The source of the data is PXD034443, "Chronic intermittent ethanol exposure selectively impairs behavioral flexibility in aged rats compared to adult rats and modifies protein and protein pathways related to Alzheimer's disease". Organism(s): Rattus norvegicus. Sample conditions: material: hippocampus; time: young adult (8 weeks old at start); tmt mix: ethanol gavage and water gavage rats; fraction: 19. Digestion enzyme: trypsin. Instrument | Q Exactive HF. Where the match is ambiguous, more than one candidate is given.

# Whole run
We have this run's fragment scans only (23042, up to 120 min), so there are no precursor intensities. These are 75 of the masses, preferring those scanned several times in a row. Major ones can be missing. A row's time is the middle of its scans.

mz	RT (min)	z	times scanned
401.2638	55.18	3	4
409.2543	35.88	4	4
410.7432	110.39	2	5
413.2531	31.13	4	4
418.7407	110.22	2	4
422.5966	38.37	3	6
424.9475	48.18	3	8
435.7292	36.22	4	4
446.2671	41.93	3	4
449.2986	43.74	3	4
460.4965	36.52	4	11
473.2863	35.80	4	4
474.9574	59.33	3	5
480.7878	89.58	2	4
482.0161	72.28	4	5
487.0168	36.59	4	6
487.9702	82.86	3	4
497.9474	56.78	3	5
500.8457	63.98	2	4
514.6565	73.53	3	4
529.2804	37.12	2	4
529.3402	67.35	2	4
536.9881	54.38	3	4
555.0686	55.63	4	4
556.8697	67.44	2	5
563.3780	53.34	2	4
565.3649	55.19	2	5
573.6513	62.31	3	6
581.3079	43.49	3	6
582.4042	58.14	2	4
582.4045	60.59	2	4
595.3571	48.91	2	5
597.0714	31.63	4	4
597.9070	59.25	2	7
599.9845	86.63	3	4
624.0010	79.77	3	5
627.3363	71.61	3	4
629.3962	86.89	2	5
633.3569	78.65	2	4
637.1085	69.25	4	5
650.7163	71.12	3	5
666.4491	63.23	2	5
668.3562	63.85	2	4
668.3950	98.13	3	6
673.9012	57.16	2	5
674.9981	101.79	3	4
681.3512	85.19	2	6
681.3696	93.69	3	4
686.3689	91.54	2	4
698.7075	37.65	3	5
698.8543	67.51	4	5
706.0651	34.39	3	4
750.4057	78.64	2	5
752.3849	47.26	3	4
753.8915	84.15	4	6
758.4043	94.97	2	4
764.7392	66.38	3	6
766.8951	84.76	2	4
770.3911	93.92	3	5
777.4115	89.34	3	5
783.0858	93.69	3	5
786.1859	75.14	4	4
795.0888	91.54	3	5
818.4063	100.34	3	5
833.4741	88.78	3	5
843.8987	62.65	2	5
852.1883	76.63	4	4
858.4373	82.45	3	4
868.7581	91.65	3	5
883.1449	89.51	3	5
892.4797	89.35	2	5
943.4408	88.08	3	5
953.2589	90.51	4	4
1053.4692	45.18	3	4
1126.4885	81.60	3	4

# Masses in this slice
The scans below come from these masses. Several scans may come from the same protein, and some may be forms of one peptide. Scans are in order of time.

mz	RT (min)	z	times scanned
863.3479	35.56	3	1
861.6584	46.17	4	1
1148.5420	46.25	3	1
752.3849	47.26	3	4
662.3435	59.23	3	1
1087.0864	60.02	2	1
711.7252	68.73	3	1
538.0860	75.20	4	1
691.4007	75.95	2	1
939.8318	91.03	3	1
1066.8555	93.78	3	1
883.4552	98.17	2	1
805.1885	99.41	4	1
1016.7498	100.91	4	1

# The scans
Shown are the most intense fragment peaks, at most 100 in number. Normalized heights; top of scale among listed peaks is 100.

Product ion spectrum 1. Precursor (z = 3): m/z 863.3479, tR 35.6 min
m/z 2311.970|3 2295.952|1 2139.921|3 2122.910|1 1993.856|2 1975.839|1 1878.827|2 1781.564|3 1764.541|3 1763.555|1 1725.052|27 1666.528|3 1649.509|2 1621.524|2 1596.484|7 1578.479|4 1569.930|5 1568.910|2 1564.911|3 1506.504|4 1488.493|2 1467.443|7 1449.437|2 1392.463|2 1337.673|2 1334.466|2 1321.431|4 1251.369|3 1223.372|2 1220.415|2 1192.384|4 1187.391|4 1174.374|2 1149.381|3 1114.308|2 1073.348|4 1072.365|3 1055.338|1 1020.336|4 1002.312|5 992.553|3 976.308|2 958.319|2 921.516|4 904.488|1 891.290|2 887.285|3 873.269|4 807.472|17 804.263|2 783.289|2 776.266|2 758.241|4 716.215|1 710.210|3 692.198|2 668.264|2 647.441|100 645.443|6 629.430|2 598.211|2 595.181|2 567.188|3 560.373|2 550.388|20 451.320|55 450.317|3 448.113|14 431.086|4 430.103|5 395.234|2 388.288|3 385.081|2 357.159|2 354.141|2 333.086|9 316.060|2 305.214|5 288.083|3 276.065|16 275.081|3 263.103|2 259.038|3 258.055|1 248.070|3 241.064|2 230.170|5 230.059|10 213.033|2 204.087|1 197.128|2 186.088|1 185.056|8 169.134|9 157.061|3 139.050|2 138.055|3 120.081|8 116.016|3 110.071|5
Peptide: C(cam)DGDFDC(cam)EDHTDEANC(cam)PVK(tmtpro) [99%]
Protein: Heparan sulfate proteoglycan 2 (Hspg2, F1LTJ5)
Assignments: 451.32 y1, 550.39 y2, 647.44 y3, 807.47 y4, 921.52 y5, 992.55 y6, 1337.67 y9, 1878.83 y13, 1993.86 y14, 276.07 b2, 333.09 b3, 448.11 b4, 595.18 b5, 710.21 b6, 1114.31 b9, 1251.37 b10, 1467.44 b12, 1596.48 b13, 1781.56 b15, 891.29 b15++, 629.43 y3-H2O, 904.49 y5-NH3, 1975.84 y14-H2O, 2122.91 y15-H2O, 2295.95 y17-NH3, 258.06 b2-H2O, 430.10 b4-H2O, 692.20 b6-H2O, 1449.44 b12-H2O, 1578.48 b13-H2O, 1649.51 b14-H2O, 1763.56 b15-H2O, 1764.54 b15-NH3, 248.07 a2, 567.19 a5, 1223.37 a10, 169.13 int. PV-CO, 186.09 int. AN, 197.13 int. PV, 263.10 int. DF, 275.08 int. NC(cam), 288.08 int. DGD, 354.14 int. DHT, 357.16 int. C(cam)PV, 110.07 Imm-H, 120.08 Imm-F, 305.21 cleaved tag

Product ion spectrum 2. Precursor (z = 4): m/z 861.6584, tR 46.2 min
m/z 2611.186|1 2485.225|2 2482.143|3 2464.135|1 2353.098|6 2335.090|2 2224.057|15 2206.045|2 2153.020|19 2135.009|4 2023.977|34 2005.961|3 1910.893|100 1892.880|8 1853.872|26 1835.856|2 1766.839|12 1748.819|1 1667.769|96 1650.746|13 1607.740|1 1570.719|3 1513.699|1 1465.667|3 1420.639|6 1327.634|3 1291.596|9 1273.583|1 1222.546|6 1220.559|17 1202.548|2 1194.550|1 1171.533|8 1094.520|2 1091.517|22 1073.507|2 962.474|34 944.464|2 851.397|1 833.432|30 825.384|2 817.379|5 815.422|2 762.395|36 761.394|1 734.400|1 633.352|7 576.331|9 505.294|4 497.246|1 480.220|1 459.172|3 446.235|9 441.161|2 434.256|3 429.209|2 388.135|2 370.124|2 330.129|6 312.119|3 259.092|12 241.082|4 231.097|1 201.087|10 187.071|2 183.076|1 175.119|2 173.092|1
Peptide: (tmtpro)-EAAGEAEEEAELGSVPGGERPAGEGQGEPSSR [99%]
Protein: Calmodulin regulated spectrin-associated protein family, member 3 (Camsap3, A0A8I6AHT4)
Assignments: 175.12 y1, 446.24 y4, 817.38 y8, 1171.53 y12, 1327.63 y13, 1513.70 y15, 1570.72 y16, 1667.77 y17, 1766.84 y18, 1853.87 y19, 1910.89 y20, 2023.98 y21, 2153.02 y22, 2224.06 y23, 2353.10 y24, 2482.14 y25, 2611.19 y26, 434.26 b1, 505.29 b2, 576.33 b3, 633.35 b4, 762.40 b5, 833.43 b6, 962.47 b7, 1091.52 b8, 1220.56 b9, 1291.60 b10, 1420.64 b11, 429.21 y4-NH3, 1650.75 y17-NH3, 825.38 y17-H2O++, 1748.82 y18-H2O, 1835.86 y19-H2O, 1892.88 y20-H2O, 2005.96 y21-H2O, 2135.01 y22-H2O, 2206.05 y23-H2O, 2335.09 y24-H2O, 2464.14 y25-H2O, 815.42 b6-H2O, 944.46 b7-H2O, 1073.51 b8-H2O, 1202.55 b9-H2O, 1273.58 b10-H2O, 734.40 a5, 173.09 int. EA-CO, 183.08 int. EA-H2O, 187.07 int. GE, 201.09 int. EA, 231.10 int. EE-CO, 241.08 int. EE-H2O, 259.09 int. EE, 312.12 int. EAE-H2O, 330.13 int. EAE, 370.12 int. EEE-H2O, 388.14 int. EEE, 459.17 int. EAEE, 497.25 int. PGGER

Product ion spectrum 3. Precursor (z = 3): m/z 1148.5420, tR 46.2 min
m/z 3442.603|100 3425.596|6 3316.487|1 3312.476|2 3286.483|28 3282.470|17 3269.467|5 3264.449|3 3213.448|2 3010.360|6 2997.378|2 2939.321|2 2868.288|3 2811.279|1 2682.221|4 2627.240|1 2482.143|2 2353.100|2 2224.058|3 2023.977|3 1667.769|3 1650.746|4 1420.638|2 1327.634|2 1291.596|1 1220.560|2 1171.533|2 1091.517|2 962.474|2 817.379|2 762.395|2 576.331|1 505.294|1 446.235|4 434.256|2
Same neutral mass as scan 2, at another charge and at about the same time. The peaks in common include scan 2's y8, y12, y13, y17, y21, y23, y24 and y25.
Peptide: (tmtpro)-EAAGEAEEEAELGSVPGGERPAGEGQGEPSSR [99%]
Protein: Calmodulin regulated spectrin-associated protein family, member 3 (Camsap3, A0A8I6AHT4)
Assignments: 446.24 y4, 817.38 y8, 1171.53 y12, 1327.63 y13, 1667.77 y17, 2023.98 y21, 2224.06 y23, 2353.10 y24, 2482.14 y25, 2682.22 y27, 2811.28 y28, 2868.29 y29, 2939.32 y30, 3010.36 y31, 434.26 b1, 505.29 b2, 576.33 b3, 762.40 b5, 962.47 b7, 1091.52 b8, 1220.56 b9, 1291.60 b10, 1420.64 b11, 2627.24 b24, 1650.75 y17-NH3

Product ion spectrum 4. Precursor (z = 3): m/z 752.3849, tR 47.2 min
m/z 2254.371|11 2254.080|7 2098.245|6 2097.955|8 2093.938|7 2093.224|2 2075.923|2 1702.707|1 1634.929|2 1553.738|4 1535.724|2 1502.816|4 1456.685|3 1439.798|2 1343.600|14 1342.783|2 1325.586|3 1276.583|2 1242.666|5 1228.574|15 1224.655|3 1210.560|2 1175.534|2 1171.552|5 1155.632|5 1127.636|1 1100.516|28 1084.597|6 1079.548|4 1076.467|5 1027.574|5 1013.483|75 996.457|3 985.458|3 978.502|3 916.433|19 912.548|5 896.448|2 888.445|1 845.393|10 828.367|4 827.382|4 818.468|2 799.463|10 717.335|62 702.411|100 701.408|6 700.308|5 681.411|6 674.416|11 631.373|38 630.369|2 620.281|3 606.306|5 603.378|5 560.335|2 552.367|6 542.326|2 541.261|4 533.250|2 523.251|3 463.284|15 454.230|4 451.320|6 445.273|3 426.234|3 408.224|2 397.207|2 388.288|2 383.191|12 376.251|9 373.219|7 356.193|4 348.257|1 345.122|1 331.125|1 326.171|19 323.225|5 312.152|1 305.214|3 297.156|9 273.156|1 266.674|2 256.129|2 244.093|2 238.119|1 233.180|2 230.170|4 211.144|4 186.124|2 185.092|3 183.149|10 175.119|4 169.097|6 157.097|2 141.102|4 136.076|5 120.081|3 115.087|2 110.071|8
Peptide: (tmtpro)-ASPAAPLDGASPAQPSC(cam)PTR [99%]
Protein: Calmodulin regulated spectrin-associated protein family, member 3 (Camsap3, A0A8I6AHT4)
Assignments: 175.12 y1, 373.22 y3, 533.25 y4, 620.28 y5, 717.34 y6, 845.39 y7, 916.43 y8, 1013.48 y9, 1100.52 y10, 1171.55 y11, 1228.57 y12, 1343.60 y13, 1456.69 y14, 1553.74 y15, 376.25 b1, 463.28 b2, 560.34 b3, 631.37 b4, 702.41 b5, 799.46 b6, 912.55 b7, 1027.57 b8, 1084.60 b9, 1155.63 b10, 1242.67 b11, 356.19 y3-NH3, 700.31 y6-NH3, 827.38 y7-H2O, 828.37 y7-NH3, 996.46 y9-NH3, 1210.56 y12-H2O, 1325.59 y13-H2O, 1535.72 y15-H2O, 445.27 b2-H2O, 542.33 b3-H2O, 1224.66 b11-H2O, 348.26 a1, 603.38 a4, 674.42 a5, 1127.64 a10, 141.10 int. PA-CO, 157.10 int. SP-CO, 169.10 int. PA, 183.15 int. PL-CO, 185.09 int. SP, 211.14 int. PL, 238.12 int. SPA-H2O, 244.09 int. DGA, 256.13 int. SPA, 297.16 int. PAQ, 326.17 int. PLD, 331.13 int. DGAS, 345.12 int. PSC(cam), 383.19 int. PLDG, 397.21 int. APLD, 454.23 int. PLDGA, 541.26 int. PLDGAS, 305.21 cleaved tag

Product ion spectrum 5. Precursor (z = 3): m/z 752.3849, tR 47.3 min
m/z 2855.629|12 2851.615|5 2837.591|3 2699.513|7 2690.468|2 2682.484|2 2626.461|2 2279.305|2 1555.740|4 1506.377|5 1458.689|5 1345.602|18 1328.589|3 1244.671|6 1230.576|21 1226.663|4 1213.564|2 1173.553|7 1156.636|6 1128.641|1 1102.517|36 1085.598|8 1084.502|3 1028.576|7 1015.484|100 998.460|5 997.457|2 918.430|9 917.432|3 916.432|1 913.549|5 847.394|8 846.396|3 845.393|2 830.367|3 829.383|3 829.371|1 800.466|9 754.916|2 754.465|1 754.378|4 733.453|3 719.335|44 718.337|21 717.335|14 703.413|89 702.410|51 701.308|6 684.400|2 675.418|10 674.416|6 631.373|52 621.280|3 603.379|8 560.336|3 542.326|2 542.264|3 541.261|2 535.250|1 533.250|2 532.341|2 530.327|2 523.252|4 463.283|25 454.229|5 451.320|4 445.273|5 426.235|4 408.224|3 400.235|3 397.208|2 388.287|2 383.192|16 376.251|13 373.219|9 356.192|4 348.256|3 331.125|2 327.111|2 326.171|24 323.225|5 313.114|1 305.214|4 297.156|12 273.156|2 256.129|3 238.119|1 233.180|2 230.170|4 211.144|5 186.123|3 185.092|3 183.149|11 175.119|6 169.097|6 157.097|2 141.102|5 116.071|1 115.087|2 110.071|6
The same precursor as scan 4 and at about the same time. The peaks in common include scan 4's b4, b5, y1, y3, y4, y6, y7 and y8.
Peptide: (tmtpro)-ASPAAPLDGASPAQPSC(cam)PTR [99%]
Protein: Calmodulin regulated spectrin-associated protein family, member 3 (Camsap3, A0A8I6AHT4)
Assignments: 175.12 y1, 373.22 y3, 533.25 y4, 717.34 y6, 845.39 y7, 916.43 y8, 376.25 b1, 463.28 b2, 560.34 b3, 631.37 b4, 702.41 b5, 356.19 y3-NH3, 445.27 b2-H2O, 542.33 b3-H2O, 684.40 b5-H2O, 348.26 a1, 532.34 a3, 603.38 a4, 674.42 a5, 238.12 int. SPA-H2O, 256.13 int. SPA, 297.16 int. PAQ, 326.17 int. PLD, 331.13 int. DGAS, 383.19 int. PLDG, 397.21 int. APLD, 454.23 int. PLDGA, 541.26 int. PLDGAS, 305.21 cleaved tag

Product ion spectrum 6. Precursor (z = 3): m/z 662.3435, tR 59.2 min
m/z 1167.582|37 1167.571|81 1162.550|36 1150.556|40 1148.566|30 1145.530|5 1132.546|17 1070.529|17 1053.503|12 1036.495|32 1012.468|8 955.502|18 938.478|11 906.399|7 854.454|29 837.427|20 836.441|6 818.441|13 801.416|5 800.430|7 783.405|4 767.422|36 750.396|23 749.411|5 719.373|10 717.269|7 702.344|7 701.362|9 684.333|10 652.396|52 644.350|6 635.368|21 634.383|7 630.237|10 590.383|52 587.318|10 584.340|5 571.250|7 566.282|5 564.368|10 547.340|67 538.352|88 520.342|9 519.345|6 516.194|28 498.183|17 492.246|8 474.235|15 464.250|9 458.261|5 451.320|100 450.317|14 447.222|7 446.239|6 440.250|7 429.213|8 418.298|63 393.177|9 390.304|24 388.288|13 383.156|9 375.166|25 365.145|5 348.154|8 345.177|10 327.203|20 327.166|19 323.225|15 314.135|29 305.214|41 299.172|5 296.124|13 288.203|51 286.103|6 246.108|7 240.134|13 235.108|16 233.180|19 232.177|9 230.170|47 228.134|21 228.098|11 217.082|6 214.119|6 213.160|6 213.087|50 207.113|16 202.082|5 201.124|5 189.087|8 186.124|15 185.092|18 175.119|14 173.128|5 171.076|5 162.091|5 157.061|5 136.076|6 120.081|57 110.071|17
Peptide: FSGTVLNVPDTSDNSK(tmtpro) [99%]
Protein: Serine/threonine-protein kinase MRCK beta (Cdc42bpb, Q7TT49)
Assignments: 451.32 y1, 538.35 y2, 652.40 y3, 767.42 y4, 854.45 y5, 955.50 y6, 1070.53 y7, 1167.58 y8, 235.11 b2, 393.18 b4, 492.25 b5, 719.37 b7, 818.44 b8, 520.34 y2-H2O, 634.38 y3-H2O, 635.37 y3-NH3, 749.41 y4-H2O, 750.40 y4-NH3, 836.44 y5-H2O, 837.43 y5-NH3, 938.48 y6-NH3, 1053.50 y7-NH3, 1150.56 y8-NH3, 375.17 b4-H2O, 474.24 b5-H2O, 587.32 b6-H2O, 701.36 b7-H2O, 702.34 b7-NH3, 800.43 b8-H2O, 801.42 b8-NH3, 207.11 a2, 464.25 a5, 228.10 int. SGT-H2O, 246.11 int. SGT, 296.12 int. PDT-H2O, 314.14 int. PDT, 327.20 int. VLN, 345.18 int. SGTV, 516.19 int. PDTSD, 630.24 int. PDTSDN, 120.08 Imm-F, 305.21 cleaved tag

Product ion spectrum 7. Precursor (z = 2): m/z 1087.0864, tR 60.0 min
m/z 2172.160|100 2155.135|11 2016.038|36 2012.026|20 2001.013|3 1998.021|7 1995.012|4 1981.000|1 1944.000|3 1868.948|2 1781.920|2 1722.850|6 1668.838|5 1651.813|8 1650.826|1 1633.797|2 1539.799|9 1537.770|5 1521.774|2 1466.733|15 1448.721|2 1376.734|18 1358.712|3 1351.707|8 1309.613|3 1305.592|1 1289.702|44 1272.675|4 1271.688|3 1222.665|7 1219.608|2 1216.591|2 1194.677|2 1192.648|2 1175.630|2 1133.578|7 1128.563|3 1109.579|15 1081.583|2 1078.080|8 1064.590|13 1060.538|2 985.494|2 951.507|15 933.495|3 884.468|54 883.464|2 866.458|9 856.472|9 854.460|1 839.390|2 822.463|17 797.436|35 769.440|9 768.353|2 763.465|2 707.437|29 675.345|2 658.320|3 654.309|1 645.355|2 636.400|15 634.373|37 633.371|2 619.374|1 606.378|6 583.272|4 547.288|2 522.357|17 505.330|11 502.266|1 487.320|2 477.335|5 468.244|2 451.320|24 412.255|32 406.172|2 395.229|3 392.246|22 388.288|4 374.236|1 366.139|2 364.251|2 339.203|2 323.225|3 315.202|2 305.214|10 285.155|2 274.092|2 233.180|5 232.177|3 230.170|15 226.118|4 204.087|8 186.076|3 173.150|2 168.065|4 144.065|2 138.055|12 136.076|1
Peptide: (tmtpro)-SIEYSPQLEDANAK(tmtpro) [99%]
Protein: Heparan sulfate proteoglycan 2 (Hspg2, F1LTJ5)
Assignments: 451.32 y1, 522.36 y2, 636.40 y3, 707.44 y4, 822.46 y5, 951.51 y6, 1064.59 y7, 1192.65 y8, 1289.70 y9, 645.36 y9++, 1376.73 y10, 1539.80 y11, 1668.84 y12, 1781.92 y13, 392.25 b1, 505.33 b2, 634.37 b3, 797.44 b4, 884.47 b5, 1109.58 b7, 1222.67 b8, 1351.71 b9, 1466.73 b10, 1537.77 b11, 1651.81 b12, 1722.85 b13, 619.37 y3-NH3, 933.50 y6-H2O, 1175.63 y8-NH3, 1271.69 y9-H2O, 1272.68 y9-NH3, 1358.71 y10-H2O, 1521.77 y11-H2O, 1650.83 y12-H2O, 487.32 b2-H2O, 866.46 b5-H2O, 1448.72 b10-H2O, 1633.80 b12-H2O, 364.25 a1, 477.34 a2, 606.38 a3, 769.44 a4, 856.47 a5, 1081.58 a7, 1078.08 prec-H2O++, 226.12 int. PQ, 339.20 int. PQL, 468.24 int. PQLE, 583.27 int. PQLED, 654.31 int. PQLEDA, 136.08 Imm-Y, 305.21 cleaved tag

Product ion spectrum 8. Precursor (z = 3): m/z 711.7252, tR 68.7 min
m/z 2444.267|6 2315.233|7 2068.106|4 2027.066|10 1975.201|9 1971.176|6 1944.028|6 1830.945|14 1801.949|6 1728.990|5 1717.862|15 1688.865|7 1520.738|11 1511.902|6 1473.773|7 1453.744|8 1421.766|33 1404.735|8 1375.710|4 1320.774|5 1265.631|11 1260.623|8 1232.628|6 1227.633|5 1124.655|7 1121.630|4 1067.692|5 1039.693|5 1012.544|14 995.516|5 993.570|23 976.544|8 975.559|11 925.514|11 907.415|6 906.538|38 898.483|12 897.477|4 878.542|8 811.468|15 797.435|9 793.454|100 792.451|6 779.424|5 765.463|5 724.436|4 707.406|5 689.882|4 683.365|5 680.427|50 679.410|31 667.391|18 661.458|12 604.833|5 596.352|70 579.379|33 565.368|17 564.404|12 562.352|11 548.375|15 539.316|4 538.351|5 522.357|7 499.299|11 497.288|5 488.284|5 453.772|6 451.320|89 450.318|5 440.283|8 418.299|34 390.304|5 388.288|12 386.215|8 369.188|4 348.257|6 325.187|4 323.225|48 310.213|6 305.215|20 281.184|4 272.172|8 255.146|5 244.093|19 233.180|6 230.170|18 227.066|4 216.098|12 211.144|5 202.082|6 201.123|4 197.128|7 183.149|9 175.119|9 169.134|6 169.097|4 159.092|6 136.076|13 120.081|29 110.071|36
Peptide: (tmtpro)-IFNNLSQSNMTQK(tmtpro) [99%]
Protein: CCR4-NOT transcription complex, subunit 1 (Cnot1, G3V7M0)
Assignments: 451.32 y1, 579.38 y2, 680.43 y3, 811.47 y4, 925.51 y5, 1012.54 y6, 1227.63 y8, 418.30 b1, 565.37 b2, 679.41 b3, 793.45 b4, 906.54 b5, 993.57 b6, 1121.63 b7, 1453.74 b10, 562.35 y2-NH3, 995.52 y6-NH3, 975.56 b6-H2O, 976.54 b6-NH3, 390.30 a1, 765.46 a4, 878.54 a5, 201.12 int. LS, 202.08 int. SN, 216.10 int. SQ, 120.08 Imm-F, 305.22 cleaved tag

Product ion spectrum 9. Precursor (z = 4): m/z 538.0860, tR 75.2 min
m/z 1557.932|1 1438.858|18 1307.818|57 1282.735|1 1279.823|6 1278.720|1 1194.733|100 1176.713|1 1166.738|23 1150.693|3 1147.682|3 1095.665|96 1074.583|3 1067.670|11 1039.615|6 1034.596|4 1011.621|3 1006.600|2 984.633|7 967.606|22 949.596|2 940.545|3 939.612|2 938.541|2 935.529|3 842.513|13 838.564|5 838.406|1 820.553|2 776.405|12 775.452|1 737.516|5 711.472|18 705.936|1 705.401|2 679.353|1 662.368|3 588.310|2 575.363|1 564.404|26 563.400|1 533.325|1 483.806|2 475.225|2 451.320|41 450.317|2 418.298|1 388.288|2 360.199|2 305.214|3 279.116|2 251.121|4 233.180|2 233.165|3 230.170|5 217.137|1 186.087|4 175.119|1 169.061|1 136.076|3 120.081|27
Peptide: (tmtpro)-K(tmtpro)TEQVIMFLK(tmtpro) [99%]
Protein: Protein phosphatase 6, regulatory subunit 2 (Ppp6r2, A0A0G2JV49)
Assignments: 451.32 y1, 564.40 y2, 711.47 y3, 842.51 y4, 737.52 b1, 838.56 b2, 967.61 b3, 1095.67 b4, 1194.73 b5, 1307.82 b6, 1438.86 b7, 820.55 b2-H2O, 949.60 b3-H2O, 1176.71 b5-H2O, 939.61 a3, 1067.67 a4, 1166.74 a5, 1279.82 a6, 251.12 int. MF-CO, 279.12 int. MF, 120.08 Imm-F, 305.21 cleaved tag
Probable co-eluting peptide: (tmtpro)-LEDLSYLDGQR [z=3] - 175.12 y1, 360.20 y3, 475.23 y4, 588.31 y5, 662.37 b3, 775.45 b4, 838.41 y7

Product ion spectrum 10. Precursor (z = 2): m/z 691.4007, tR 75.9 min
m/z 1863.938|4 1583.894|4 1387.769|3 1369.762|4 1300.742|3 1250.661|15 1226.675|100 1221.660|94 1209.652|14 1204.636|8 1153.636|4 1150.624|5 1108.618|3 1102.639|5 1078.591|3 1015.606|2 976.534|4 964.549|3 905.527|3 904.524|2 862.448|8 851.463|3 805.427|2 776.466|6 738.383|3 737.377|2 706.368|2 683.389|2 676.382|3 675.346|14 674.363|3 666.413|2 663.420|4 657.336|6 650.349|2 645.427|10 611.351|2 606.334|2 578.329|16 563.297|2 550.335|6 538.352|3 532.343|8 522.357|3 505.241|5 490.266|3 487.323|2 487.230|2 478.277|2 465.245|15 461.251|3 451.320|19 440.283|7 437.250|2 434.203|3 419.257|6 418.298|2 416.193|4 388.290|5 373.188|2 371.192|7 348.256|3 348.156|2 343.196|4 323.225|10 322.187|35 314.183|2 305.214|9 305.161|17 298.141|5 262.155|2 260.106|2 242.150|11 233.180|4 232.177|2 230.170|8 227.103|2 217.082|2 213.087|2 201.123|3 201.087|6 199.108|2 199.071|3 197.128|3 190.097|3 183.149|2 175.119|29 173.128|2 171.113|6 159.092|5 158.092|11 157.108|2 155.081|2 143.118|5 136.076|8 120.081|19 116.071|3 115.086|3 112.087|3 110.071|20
Peptide: (tmtpro)-NIIMQFGVR [90%]
Protein: CCR4-NOT transcription complex, subunit 1 (Cnot1, G3V7M0)
Assignments: 175.12 y1, 478.28 y4, 606.33 y5, 737.38 y6, 419.26 b1, 532.34 b2, 645.43 b3, 776.47 b4, 904.52 b5, 1108.62 b7, 157.11 y1-H2O, 158.09 y1-NH3, 314.18 y3-NH3, 461.25 y4-NH3, 112.09 Imm-R-NH3, 120.08 Imm-F, 305.21 cleaved tag

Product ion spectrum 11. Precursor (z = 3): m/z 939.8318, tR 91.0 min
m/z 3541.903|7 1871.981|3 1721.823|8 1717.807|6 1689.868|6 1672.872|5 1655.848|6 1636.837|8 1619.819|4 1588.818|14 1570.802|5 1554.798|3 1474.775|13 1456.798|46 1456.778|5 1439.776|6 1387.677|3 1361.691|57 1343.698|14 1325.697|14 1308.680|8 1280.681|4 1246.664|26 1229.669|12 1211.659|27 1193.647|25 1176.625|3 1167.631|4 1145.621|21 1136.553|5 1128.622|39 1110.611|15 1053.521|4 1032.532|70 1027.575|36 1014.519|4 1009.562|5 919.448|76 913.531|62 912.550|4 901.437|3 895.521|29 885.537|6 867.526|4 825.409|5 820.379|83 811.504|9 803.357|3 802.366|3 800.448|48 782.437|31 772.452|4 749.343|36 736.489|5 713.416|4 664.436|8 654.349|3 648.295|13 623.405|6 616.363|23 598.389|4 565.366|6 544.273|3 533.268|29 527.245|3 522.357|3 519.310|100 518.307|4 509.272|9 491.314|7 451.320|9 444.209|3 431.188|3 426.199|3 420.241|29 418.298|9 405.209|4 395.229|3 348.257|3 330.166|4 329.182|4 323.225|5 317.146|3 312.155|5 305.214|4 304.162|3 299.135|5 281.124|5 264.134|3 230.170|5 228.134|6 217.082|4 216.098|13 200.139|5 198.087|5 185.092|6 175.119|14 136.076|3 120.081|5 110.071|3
Peptide: (tmtpro)-DVPPSINTTNIDTLLVATDQTER [99%]
Protein: CCR4-NOT transcription complex, subunit 1 (Cnot1, G3V7M0)
Assignments: 175.12 y1, 304.16 y2, 405.21 y3, 533.27 y4, 648.30 y5, 749.34 y6, 820.38 y7, 919.45 y8, 1032.53 y9, 1145.62 y10, 1246.66 y11, 1361.69 y12, 1474.78 y13, 1588.82 y14, 1689.87 y15, 420.24 b1, 519.31 b2, 616.36 b3, 713.42 b4, 800.45 b5, 913.53 b6, 1027.58 b7, 1128.62 b8, 1229.67 b9, 1456.80 b11, 1672.87 b13, 802.37 y7-H2O, 803.36 y7-NH3, 901.44 y8-H2O, 1014.52 y9-H2O, 1570.80 y14-H2O, 782.44 b5-H2O, 895.52 b6-H2O, 1009.56 b7-H2O, 1110.61 b8-H2O, 1211.66 b9-H2O, 1325.70 b10-H2O, 1439.78 b11-NH3, 1554.80 b12-NH3, 1655.85 b13-NH3, 491.31 a2, 772.45 a5, 885.54 a6, 185.09 int. PS, 198.09 int. NT-H2O, 200.14 int. IN-CO, 216.10 int. NT, 217.08 int. DT, 228.13 int. IN, 299.14 int. NTT-H2O, 312.16 int. IDT-H2O, 317.15 int. NTT, 329.18 int. INT, 330.17 int. IDT, 395.23 int. PPSI, 431.19 int. NTTN, 444.21 int. TNID, 509.27 int. PPSIN, 305.21 cleaved tag

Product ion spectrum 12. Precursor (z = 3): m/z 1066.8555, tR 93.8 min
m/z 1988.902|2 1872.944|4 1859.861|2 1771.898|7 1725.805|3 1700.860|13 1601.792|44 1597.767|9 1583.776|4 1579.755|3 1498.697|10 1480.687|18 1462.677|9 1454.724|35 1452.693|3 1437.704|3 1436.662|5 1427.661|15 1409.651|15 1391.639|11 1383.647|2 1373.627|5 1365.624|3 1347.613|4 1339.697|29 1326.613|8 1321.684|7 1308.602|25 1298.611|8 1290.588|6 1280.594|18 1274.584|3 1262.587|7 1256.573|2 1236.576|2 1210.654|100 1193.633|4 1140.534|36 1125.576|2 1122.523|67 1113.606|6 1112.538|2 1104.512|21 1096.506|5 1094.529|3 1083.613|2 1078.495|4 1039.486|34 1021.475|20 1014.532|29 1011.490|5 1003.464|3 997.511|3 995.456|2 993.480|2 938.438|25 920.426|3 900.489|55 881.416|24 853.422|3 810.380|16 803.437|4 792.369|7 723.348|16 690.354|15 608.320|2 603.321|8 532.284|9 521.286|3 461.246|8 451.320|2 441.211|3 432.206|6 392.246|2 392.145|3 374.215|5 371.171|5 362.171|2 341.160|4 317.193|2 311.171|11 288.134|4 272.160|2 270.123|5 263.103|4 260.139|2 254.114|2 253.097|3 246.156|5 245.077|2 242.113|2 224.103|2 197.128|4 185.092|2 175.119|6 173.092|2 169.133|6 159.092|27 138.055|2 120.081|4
Peptide: (tmtpro)-SESDSAGTTWTAVFDEPVNPLSAASGAAR [99%]
Protein: Protein phosphatase 6, regulatory subunit 2 (Ppp6r2, A0A0G2JV49)
Assignments: 175.12 y1, 246.16 y2, 317.19 y3, 374.22 y4, 461.25 y5, 532.28 y6, 603.32 y7, 690.35 y8, 803.44 y9, 900.49 y10, 1014.53 y11, 1113.61 y12, 1210.65 y13, 1339.70 y14, 1454.72 y15, 1601.79 y16, 1700.86 y17, 1771.90 y18, 1872.94 y19, 392.25 b1, 521.29 b2, 608.32 b3, 723.35 b4, 810.38 b5, 881.42 b6, 938.44 b7, 1039.49 b8, 1140.53 b9, 1326.61 b10, 1427.66 b11, 1498.70 b12, 1597.77 b13, 1859.86 b15, 1988.90 b16, 997.51 y11-NH3, 1193.63 y13-NH3, 1321.68 y14-H2O, 1437.70 y15-NH3, 1583.78 y16-H2O, 792.37 b5-H2O, 920.43 b7-H2O, 1021.48 b8-H2O, 1122.52 b9-H2O, 1308.60 b10-H2O, 1409.65 b11-H2O, 1480.69 b12-H2O, 1579.76 b13-H2O, 853.42 a6, 1011.49 a8, 1112.54 a9, 1298.61 a10, 169.13 int. PV-CO, 173.09 int. TA, 197.13 int. PV, 245.08 int. DE, 260.14 int. TW-CO, 263.10 int. FD, 270.12 int. TW-H2O, 272.16 int. TAV, 288.13 int. TW, 311.17 int. PVN, 362.17 int. VFD, 392.15 int. FDE, 120.08 Imm-F, 159.09 Imm-W

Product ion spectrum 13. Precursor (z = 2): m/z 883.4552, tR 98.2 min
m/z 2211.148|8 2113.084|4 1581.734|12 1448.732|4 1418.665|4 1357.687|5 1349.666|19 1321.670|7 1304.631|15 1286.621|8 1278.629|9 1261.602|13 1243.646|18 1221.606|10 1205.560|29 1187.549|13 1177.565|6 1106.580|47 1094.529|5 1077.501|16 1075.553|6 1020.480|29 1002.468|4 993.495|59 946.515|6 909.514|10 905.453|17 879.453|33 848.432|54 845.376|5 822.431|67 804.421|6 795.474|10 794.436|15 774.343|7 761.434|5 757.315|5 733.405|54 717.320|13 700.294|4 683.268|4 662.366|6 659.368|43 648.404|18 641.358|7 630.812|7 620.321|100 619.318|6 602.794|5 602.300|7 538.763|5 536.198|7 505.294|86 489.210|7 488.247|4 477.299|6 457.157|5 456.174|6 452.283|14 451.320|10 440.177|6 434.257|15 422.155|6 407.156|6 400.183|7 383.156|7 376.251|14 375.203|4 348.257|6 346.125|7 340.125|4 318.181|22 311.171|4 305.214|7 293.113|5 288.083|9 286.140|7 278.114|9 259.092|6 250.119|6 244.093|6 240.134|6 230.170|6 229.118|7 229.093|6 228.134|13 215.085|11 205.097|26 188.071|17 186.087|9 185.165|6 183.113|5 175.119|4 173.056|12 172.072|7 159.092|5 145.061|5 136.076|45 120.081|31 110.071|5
Peptide: (tmtpro)-AEPGYGNLDGAVLW [99%]
Protein: Oxysterol-binding protein (Osbpl7, A0ABK0L2K0)
Assignments: 205.10 y1, 318.18 y2, 376.25 b1, 505.29 b2, 659.37 b4, 822.43 b5, 879.45 b6, 993.50 b7, 1106.58 b8, 1221.61 b9, 1278.63 b10, 1349.67 b11, 1448.73 b12, 641.36 b4-H2O, 804.42 b5-H2O, 348.26 a1, 477.30 a2, 794.44 a5, 1321.67 a11, 228.13 int. GAV, 244.09 int. DGA, 278.11 int. GYG, 286.14 int. LDG, 400.18 int. GNLD, 489.21 int. PGYGN, 136.08 Imm-Y, 159.09 Imm-W, 305.21 cleaved tag

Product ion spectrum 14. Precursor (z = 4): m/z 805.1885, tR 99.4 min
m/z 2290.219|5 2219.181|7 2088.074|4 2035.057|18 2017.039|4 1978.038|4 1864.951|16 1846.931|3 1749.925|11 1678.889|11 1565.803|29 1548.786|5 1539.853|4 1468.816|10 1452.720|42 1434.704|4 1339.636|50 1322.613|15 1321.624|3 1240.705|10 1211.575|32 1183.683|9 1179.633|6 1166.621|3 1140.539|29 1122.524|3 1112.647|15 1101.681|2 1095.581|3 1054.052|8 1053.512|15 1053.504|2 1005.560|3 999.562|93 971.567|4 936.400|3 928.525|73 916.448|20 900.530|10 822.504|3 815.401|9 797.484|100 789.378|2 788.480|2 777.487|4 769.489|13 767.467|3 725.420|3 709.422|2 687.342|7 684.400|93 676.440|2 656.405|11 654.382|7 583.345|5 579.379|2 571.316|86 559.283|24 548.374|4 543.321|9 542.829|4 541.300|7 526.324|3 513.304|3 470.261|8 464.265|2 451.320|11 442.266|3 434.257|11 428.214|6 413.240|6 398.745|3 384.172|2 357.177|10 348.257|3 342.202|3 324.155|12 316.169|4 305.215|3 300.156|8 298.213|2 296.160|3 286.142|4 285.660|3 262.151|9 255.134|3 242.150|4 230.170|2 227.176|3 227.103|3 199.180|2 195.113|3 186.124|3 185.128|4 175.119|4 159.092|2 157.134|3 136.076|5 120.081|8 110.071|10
Peptide: (tmtpro)-EHLLMALAGIDALLIQASHTQQPAESR [99%]
Protein: Heparan sulfate proteoglycan 2 (Hspg2, F1LTJ5)
Assignments: 175.12 y1, 262.15 y2, 559.28 y5, 687.34 y6, 815.40 y7, 916.45 y8, 1053.50 y9, 1140.54 y10, 1211.58 y11, 1339.64 y12, 1452.72 y13, 1565.80 y14, 1678.89 y15, 1749.93 y16, 1864.95 y17, 1978.04 y18, 2035.06 y19, 2219.18 y21, 2290.22 y22, 434.26 b1, 571.32 b2, 684.40 b3, 797.48 b4, 928.53 b5, 999.56 b6, 1112.65 b7, 1183.68 b8, 1240.71 b9, 1468.82 b11, 1539.85 b12, 1122.52 y10-H2O, 1321.62 y12-H2O, 1322.61 y12-NH3, 1434.70 y13-H2O, 1548.79 y14-NH3, 1846.93 y17-H2O, 2017.04 y19-H2O, 2088.07 y20-H2O, 583.35 b8-H2O++, 543.32 a2, 656.41 a3, 769.49 a4, 900.53 a5, 971.57 a6, 157.13 int. AL-CO, 185.13 int. AL, 199.18 int. LL-CO, 227.18 int. LL, 242.15 int. IQ, 286.14 int. GID, 298.21 int. ALL, 300.16 int. IDA, 316.17 int. LMA, 357.18 int. AGID, 413.24 int. IDAL, 110.07 Imm-H, 305.22 cleaved tag

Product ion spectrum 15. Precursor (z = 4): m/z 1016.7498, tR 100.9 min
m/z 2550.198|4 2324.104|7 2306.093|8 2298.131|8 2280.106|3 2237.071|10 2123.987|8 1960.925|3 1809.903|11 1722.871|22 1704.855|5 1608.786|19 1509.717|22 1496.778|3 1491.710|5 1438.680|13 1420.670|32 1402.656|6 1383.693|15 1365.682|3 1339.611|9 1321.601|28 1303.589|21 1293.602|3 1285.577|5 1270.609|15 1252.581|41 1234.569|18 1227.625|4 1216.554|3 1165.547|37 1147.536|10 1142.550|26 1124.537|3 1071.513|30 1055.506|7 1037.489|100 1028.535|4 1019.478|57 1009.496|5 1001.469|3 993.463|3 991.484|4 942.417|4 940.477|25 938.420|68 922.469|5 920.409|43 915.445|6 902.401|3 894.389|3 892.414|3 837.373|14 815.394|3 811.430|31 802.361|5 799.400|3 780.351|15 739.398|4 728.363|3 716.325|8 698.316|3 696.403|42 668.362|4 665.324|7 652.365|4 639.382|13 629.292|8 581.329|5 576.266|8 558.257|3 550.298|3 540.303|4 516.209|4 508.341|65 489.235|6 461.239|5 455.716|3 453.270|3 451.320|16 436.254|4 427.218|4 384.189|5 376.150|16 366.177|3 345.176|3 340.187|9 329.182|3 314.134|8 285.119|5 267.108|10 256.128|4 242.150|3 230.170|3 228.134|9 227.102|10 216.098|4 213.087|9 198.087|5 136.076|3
Peptide: (tmtpro)-MNDDGTVQSSVAVGTPDYISPEILQAMEDGMGK(tmtpro) [99%]
Protein: Serine/threonine-protein kinase MRCK beta (Cdc42bpb, Q7TT49)
Assignments: 451.32 y1, 508.34 y2, 639.38 y3, 696.40 y4, 811.43 y5, 940.48 y6, 1071.51 y7, 1142.55 y8, 1270.61 y9, 1383.69 y10, 1496.78 y11, 1722.87 y13, 1809.90 y14, 2298.13 y18, 436.25 b1, 550.30 b2, 665.32 b3, 780.35 b4, 837.37 b5, 938.42 b6, 1037.49 b7, 1165.55 b8, 1252.58 b9, 1339.61 b10, 1438.68 b11, 1509.72 b12, 1608.79 b13, 922.47 y6-H2O, 1124.54 y8-H2O, 1365.68 y10-H2O, 1704.86 y13-H2O, 2280.11 y18-H2O, 920.41 b6-H2O, 1019.48 b7-H2O, 1147.54 b8-H2O, 1234.57 b9-H2O, 1321.60 b10-H2O, 1420.67 b11-H2O, 1491.71 b12-H2O, 1960.93 b17-H2O, 2123.99 b18-H2O, 2237.07 b19-H2O, 2324.10 b20-H2O, 2550.20 b22-H2O, 1009.50 a7, 198.09 int. QS-H2O, 213.09 int. PD, 216.10 int. QS, 227.10 int. PE, 228.13 int. VQ, 242.15 int. LQ, 256.13 int. GTP, 314.13 int. TPD, 329.18 int. TVQ, 340.19 int. PEI, 345.18 int. SSVA, 376.15 int. PDY, 427.22 int. ISPE, 453.27 int. PEIL, 461.24 int. YISP, 489.24 int. PDYI, 576.27 int. PDYIS, 581.33 int. PEILQ, 652.37 int. PEILQA, 136.08 Imm-Y

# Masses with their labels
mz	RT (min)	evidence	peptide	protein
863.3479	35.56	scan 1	C(cam)DGDFDC(cam)EDHTDEANC(cam)PVK(tmtpro)	Hspg2
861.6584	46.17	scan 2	(tmtpro)-EAAGEAEEEAELGSVPGGERPAGEGQGEPSSR	Camsap3
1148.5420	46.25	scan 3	(tmtpro)-EAAGEAEEEAELGSVPGGERPAGEGQGEPSSR	Camsap3
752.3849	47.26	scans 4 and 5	(tmtpro)-ASPAAPLDGASPAQPSC(cam)PTR	Camsap3
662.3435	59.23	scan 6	FSGTVLNVPDTSDNSK(tmtpro)	Cdc42bpb
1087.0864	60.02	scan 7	(tmtpro)-SIEYSPQLEDANAK(tmtpro)	Hspg2
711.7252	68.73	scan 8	(tmtpro)-IFNNLSQSNMTQK(tmtpro)	Cnot1
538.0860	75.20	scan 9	(tmtpro)-K(tmtpro)TEQVIMFLK(tmtpro)	Ppp6r2
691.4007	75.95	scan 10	(tmtpro)-NIIMQFGVR	Cnot1
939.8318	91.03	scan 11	(tmtpro)-DVPPSINTTNIDTLLVATDQTER	Cnot1
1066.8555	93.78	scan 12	(tmtpro)-SESDSAGTTWTAVFDEPVNPLSAASGAAR	Ppp6r2
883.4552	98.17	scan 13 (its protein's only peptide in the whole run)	(tmtpro)-AEPGYGNLDGAVLW	Osbpl7 (rests on one peptide)
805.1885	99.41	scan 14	(tmtpro)-EHLLMALAGIDALLIQASHTQQPAESR	Hspg2
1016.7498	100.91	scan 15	(tmtpro)-MNDDGTVQSSVAVGTPDYISPEILQAMEDGMGK(tmtpro)	Cdc42bpb

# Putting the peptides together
- Scans 1, 7 and 14: 3 peptides of Heparan sulfate proteoglycan 2 (Hspg2, F1LTJ5). These scans cover residues 93-106, 360-378 and 1091-1117 of its 4408 residues.
- Scans 2, 3, 4 and 5: 2 peptides of Calmodulin regulated spectrin-associated protein family, member 3 (Camsap3, A0A8I6AHT4). These scans cover residues 192-211 and 674-705 of its 1281 residues.
- Scans 6 and 15: 2 peptides of Serine/threonine-protein kinase MRCK beta (Cdc42bpb, Q7TT49). These scans cover residues 225-257 and 1531-1546 of its 1713 residues.
- Scans 8, 10 and 11: 3 peptides of CCR4-NOT transcription complex, subunit 1 (Cnot1, G3V7M0). These scans cover residues 275-283, 1065-1087 and 1102-1114 of its 2376 residues.
- Scans 9 and 12: 2 peptides of Protein phosphatase 6, regulatory subunit 2 (Ppp6r2, A0A0G2JV49). These scans cover residues 135-144 and 705-733 of its 949 residues.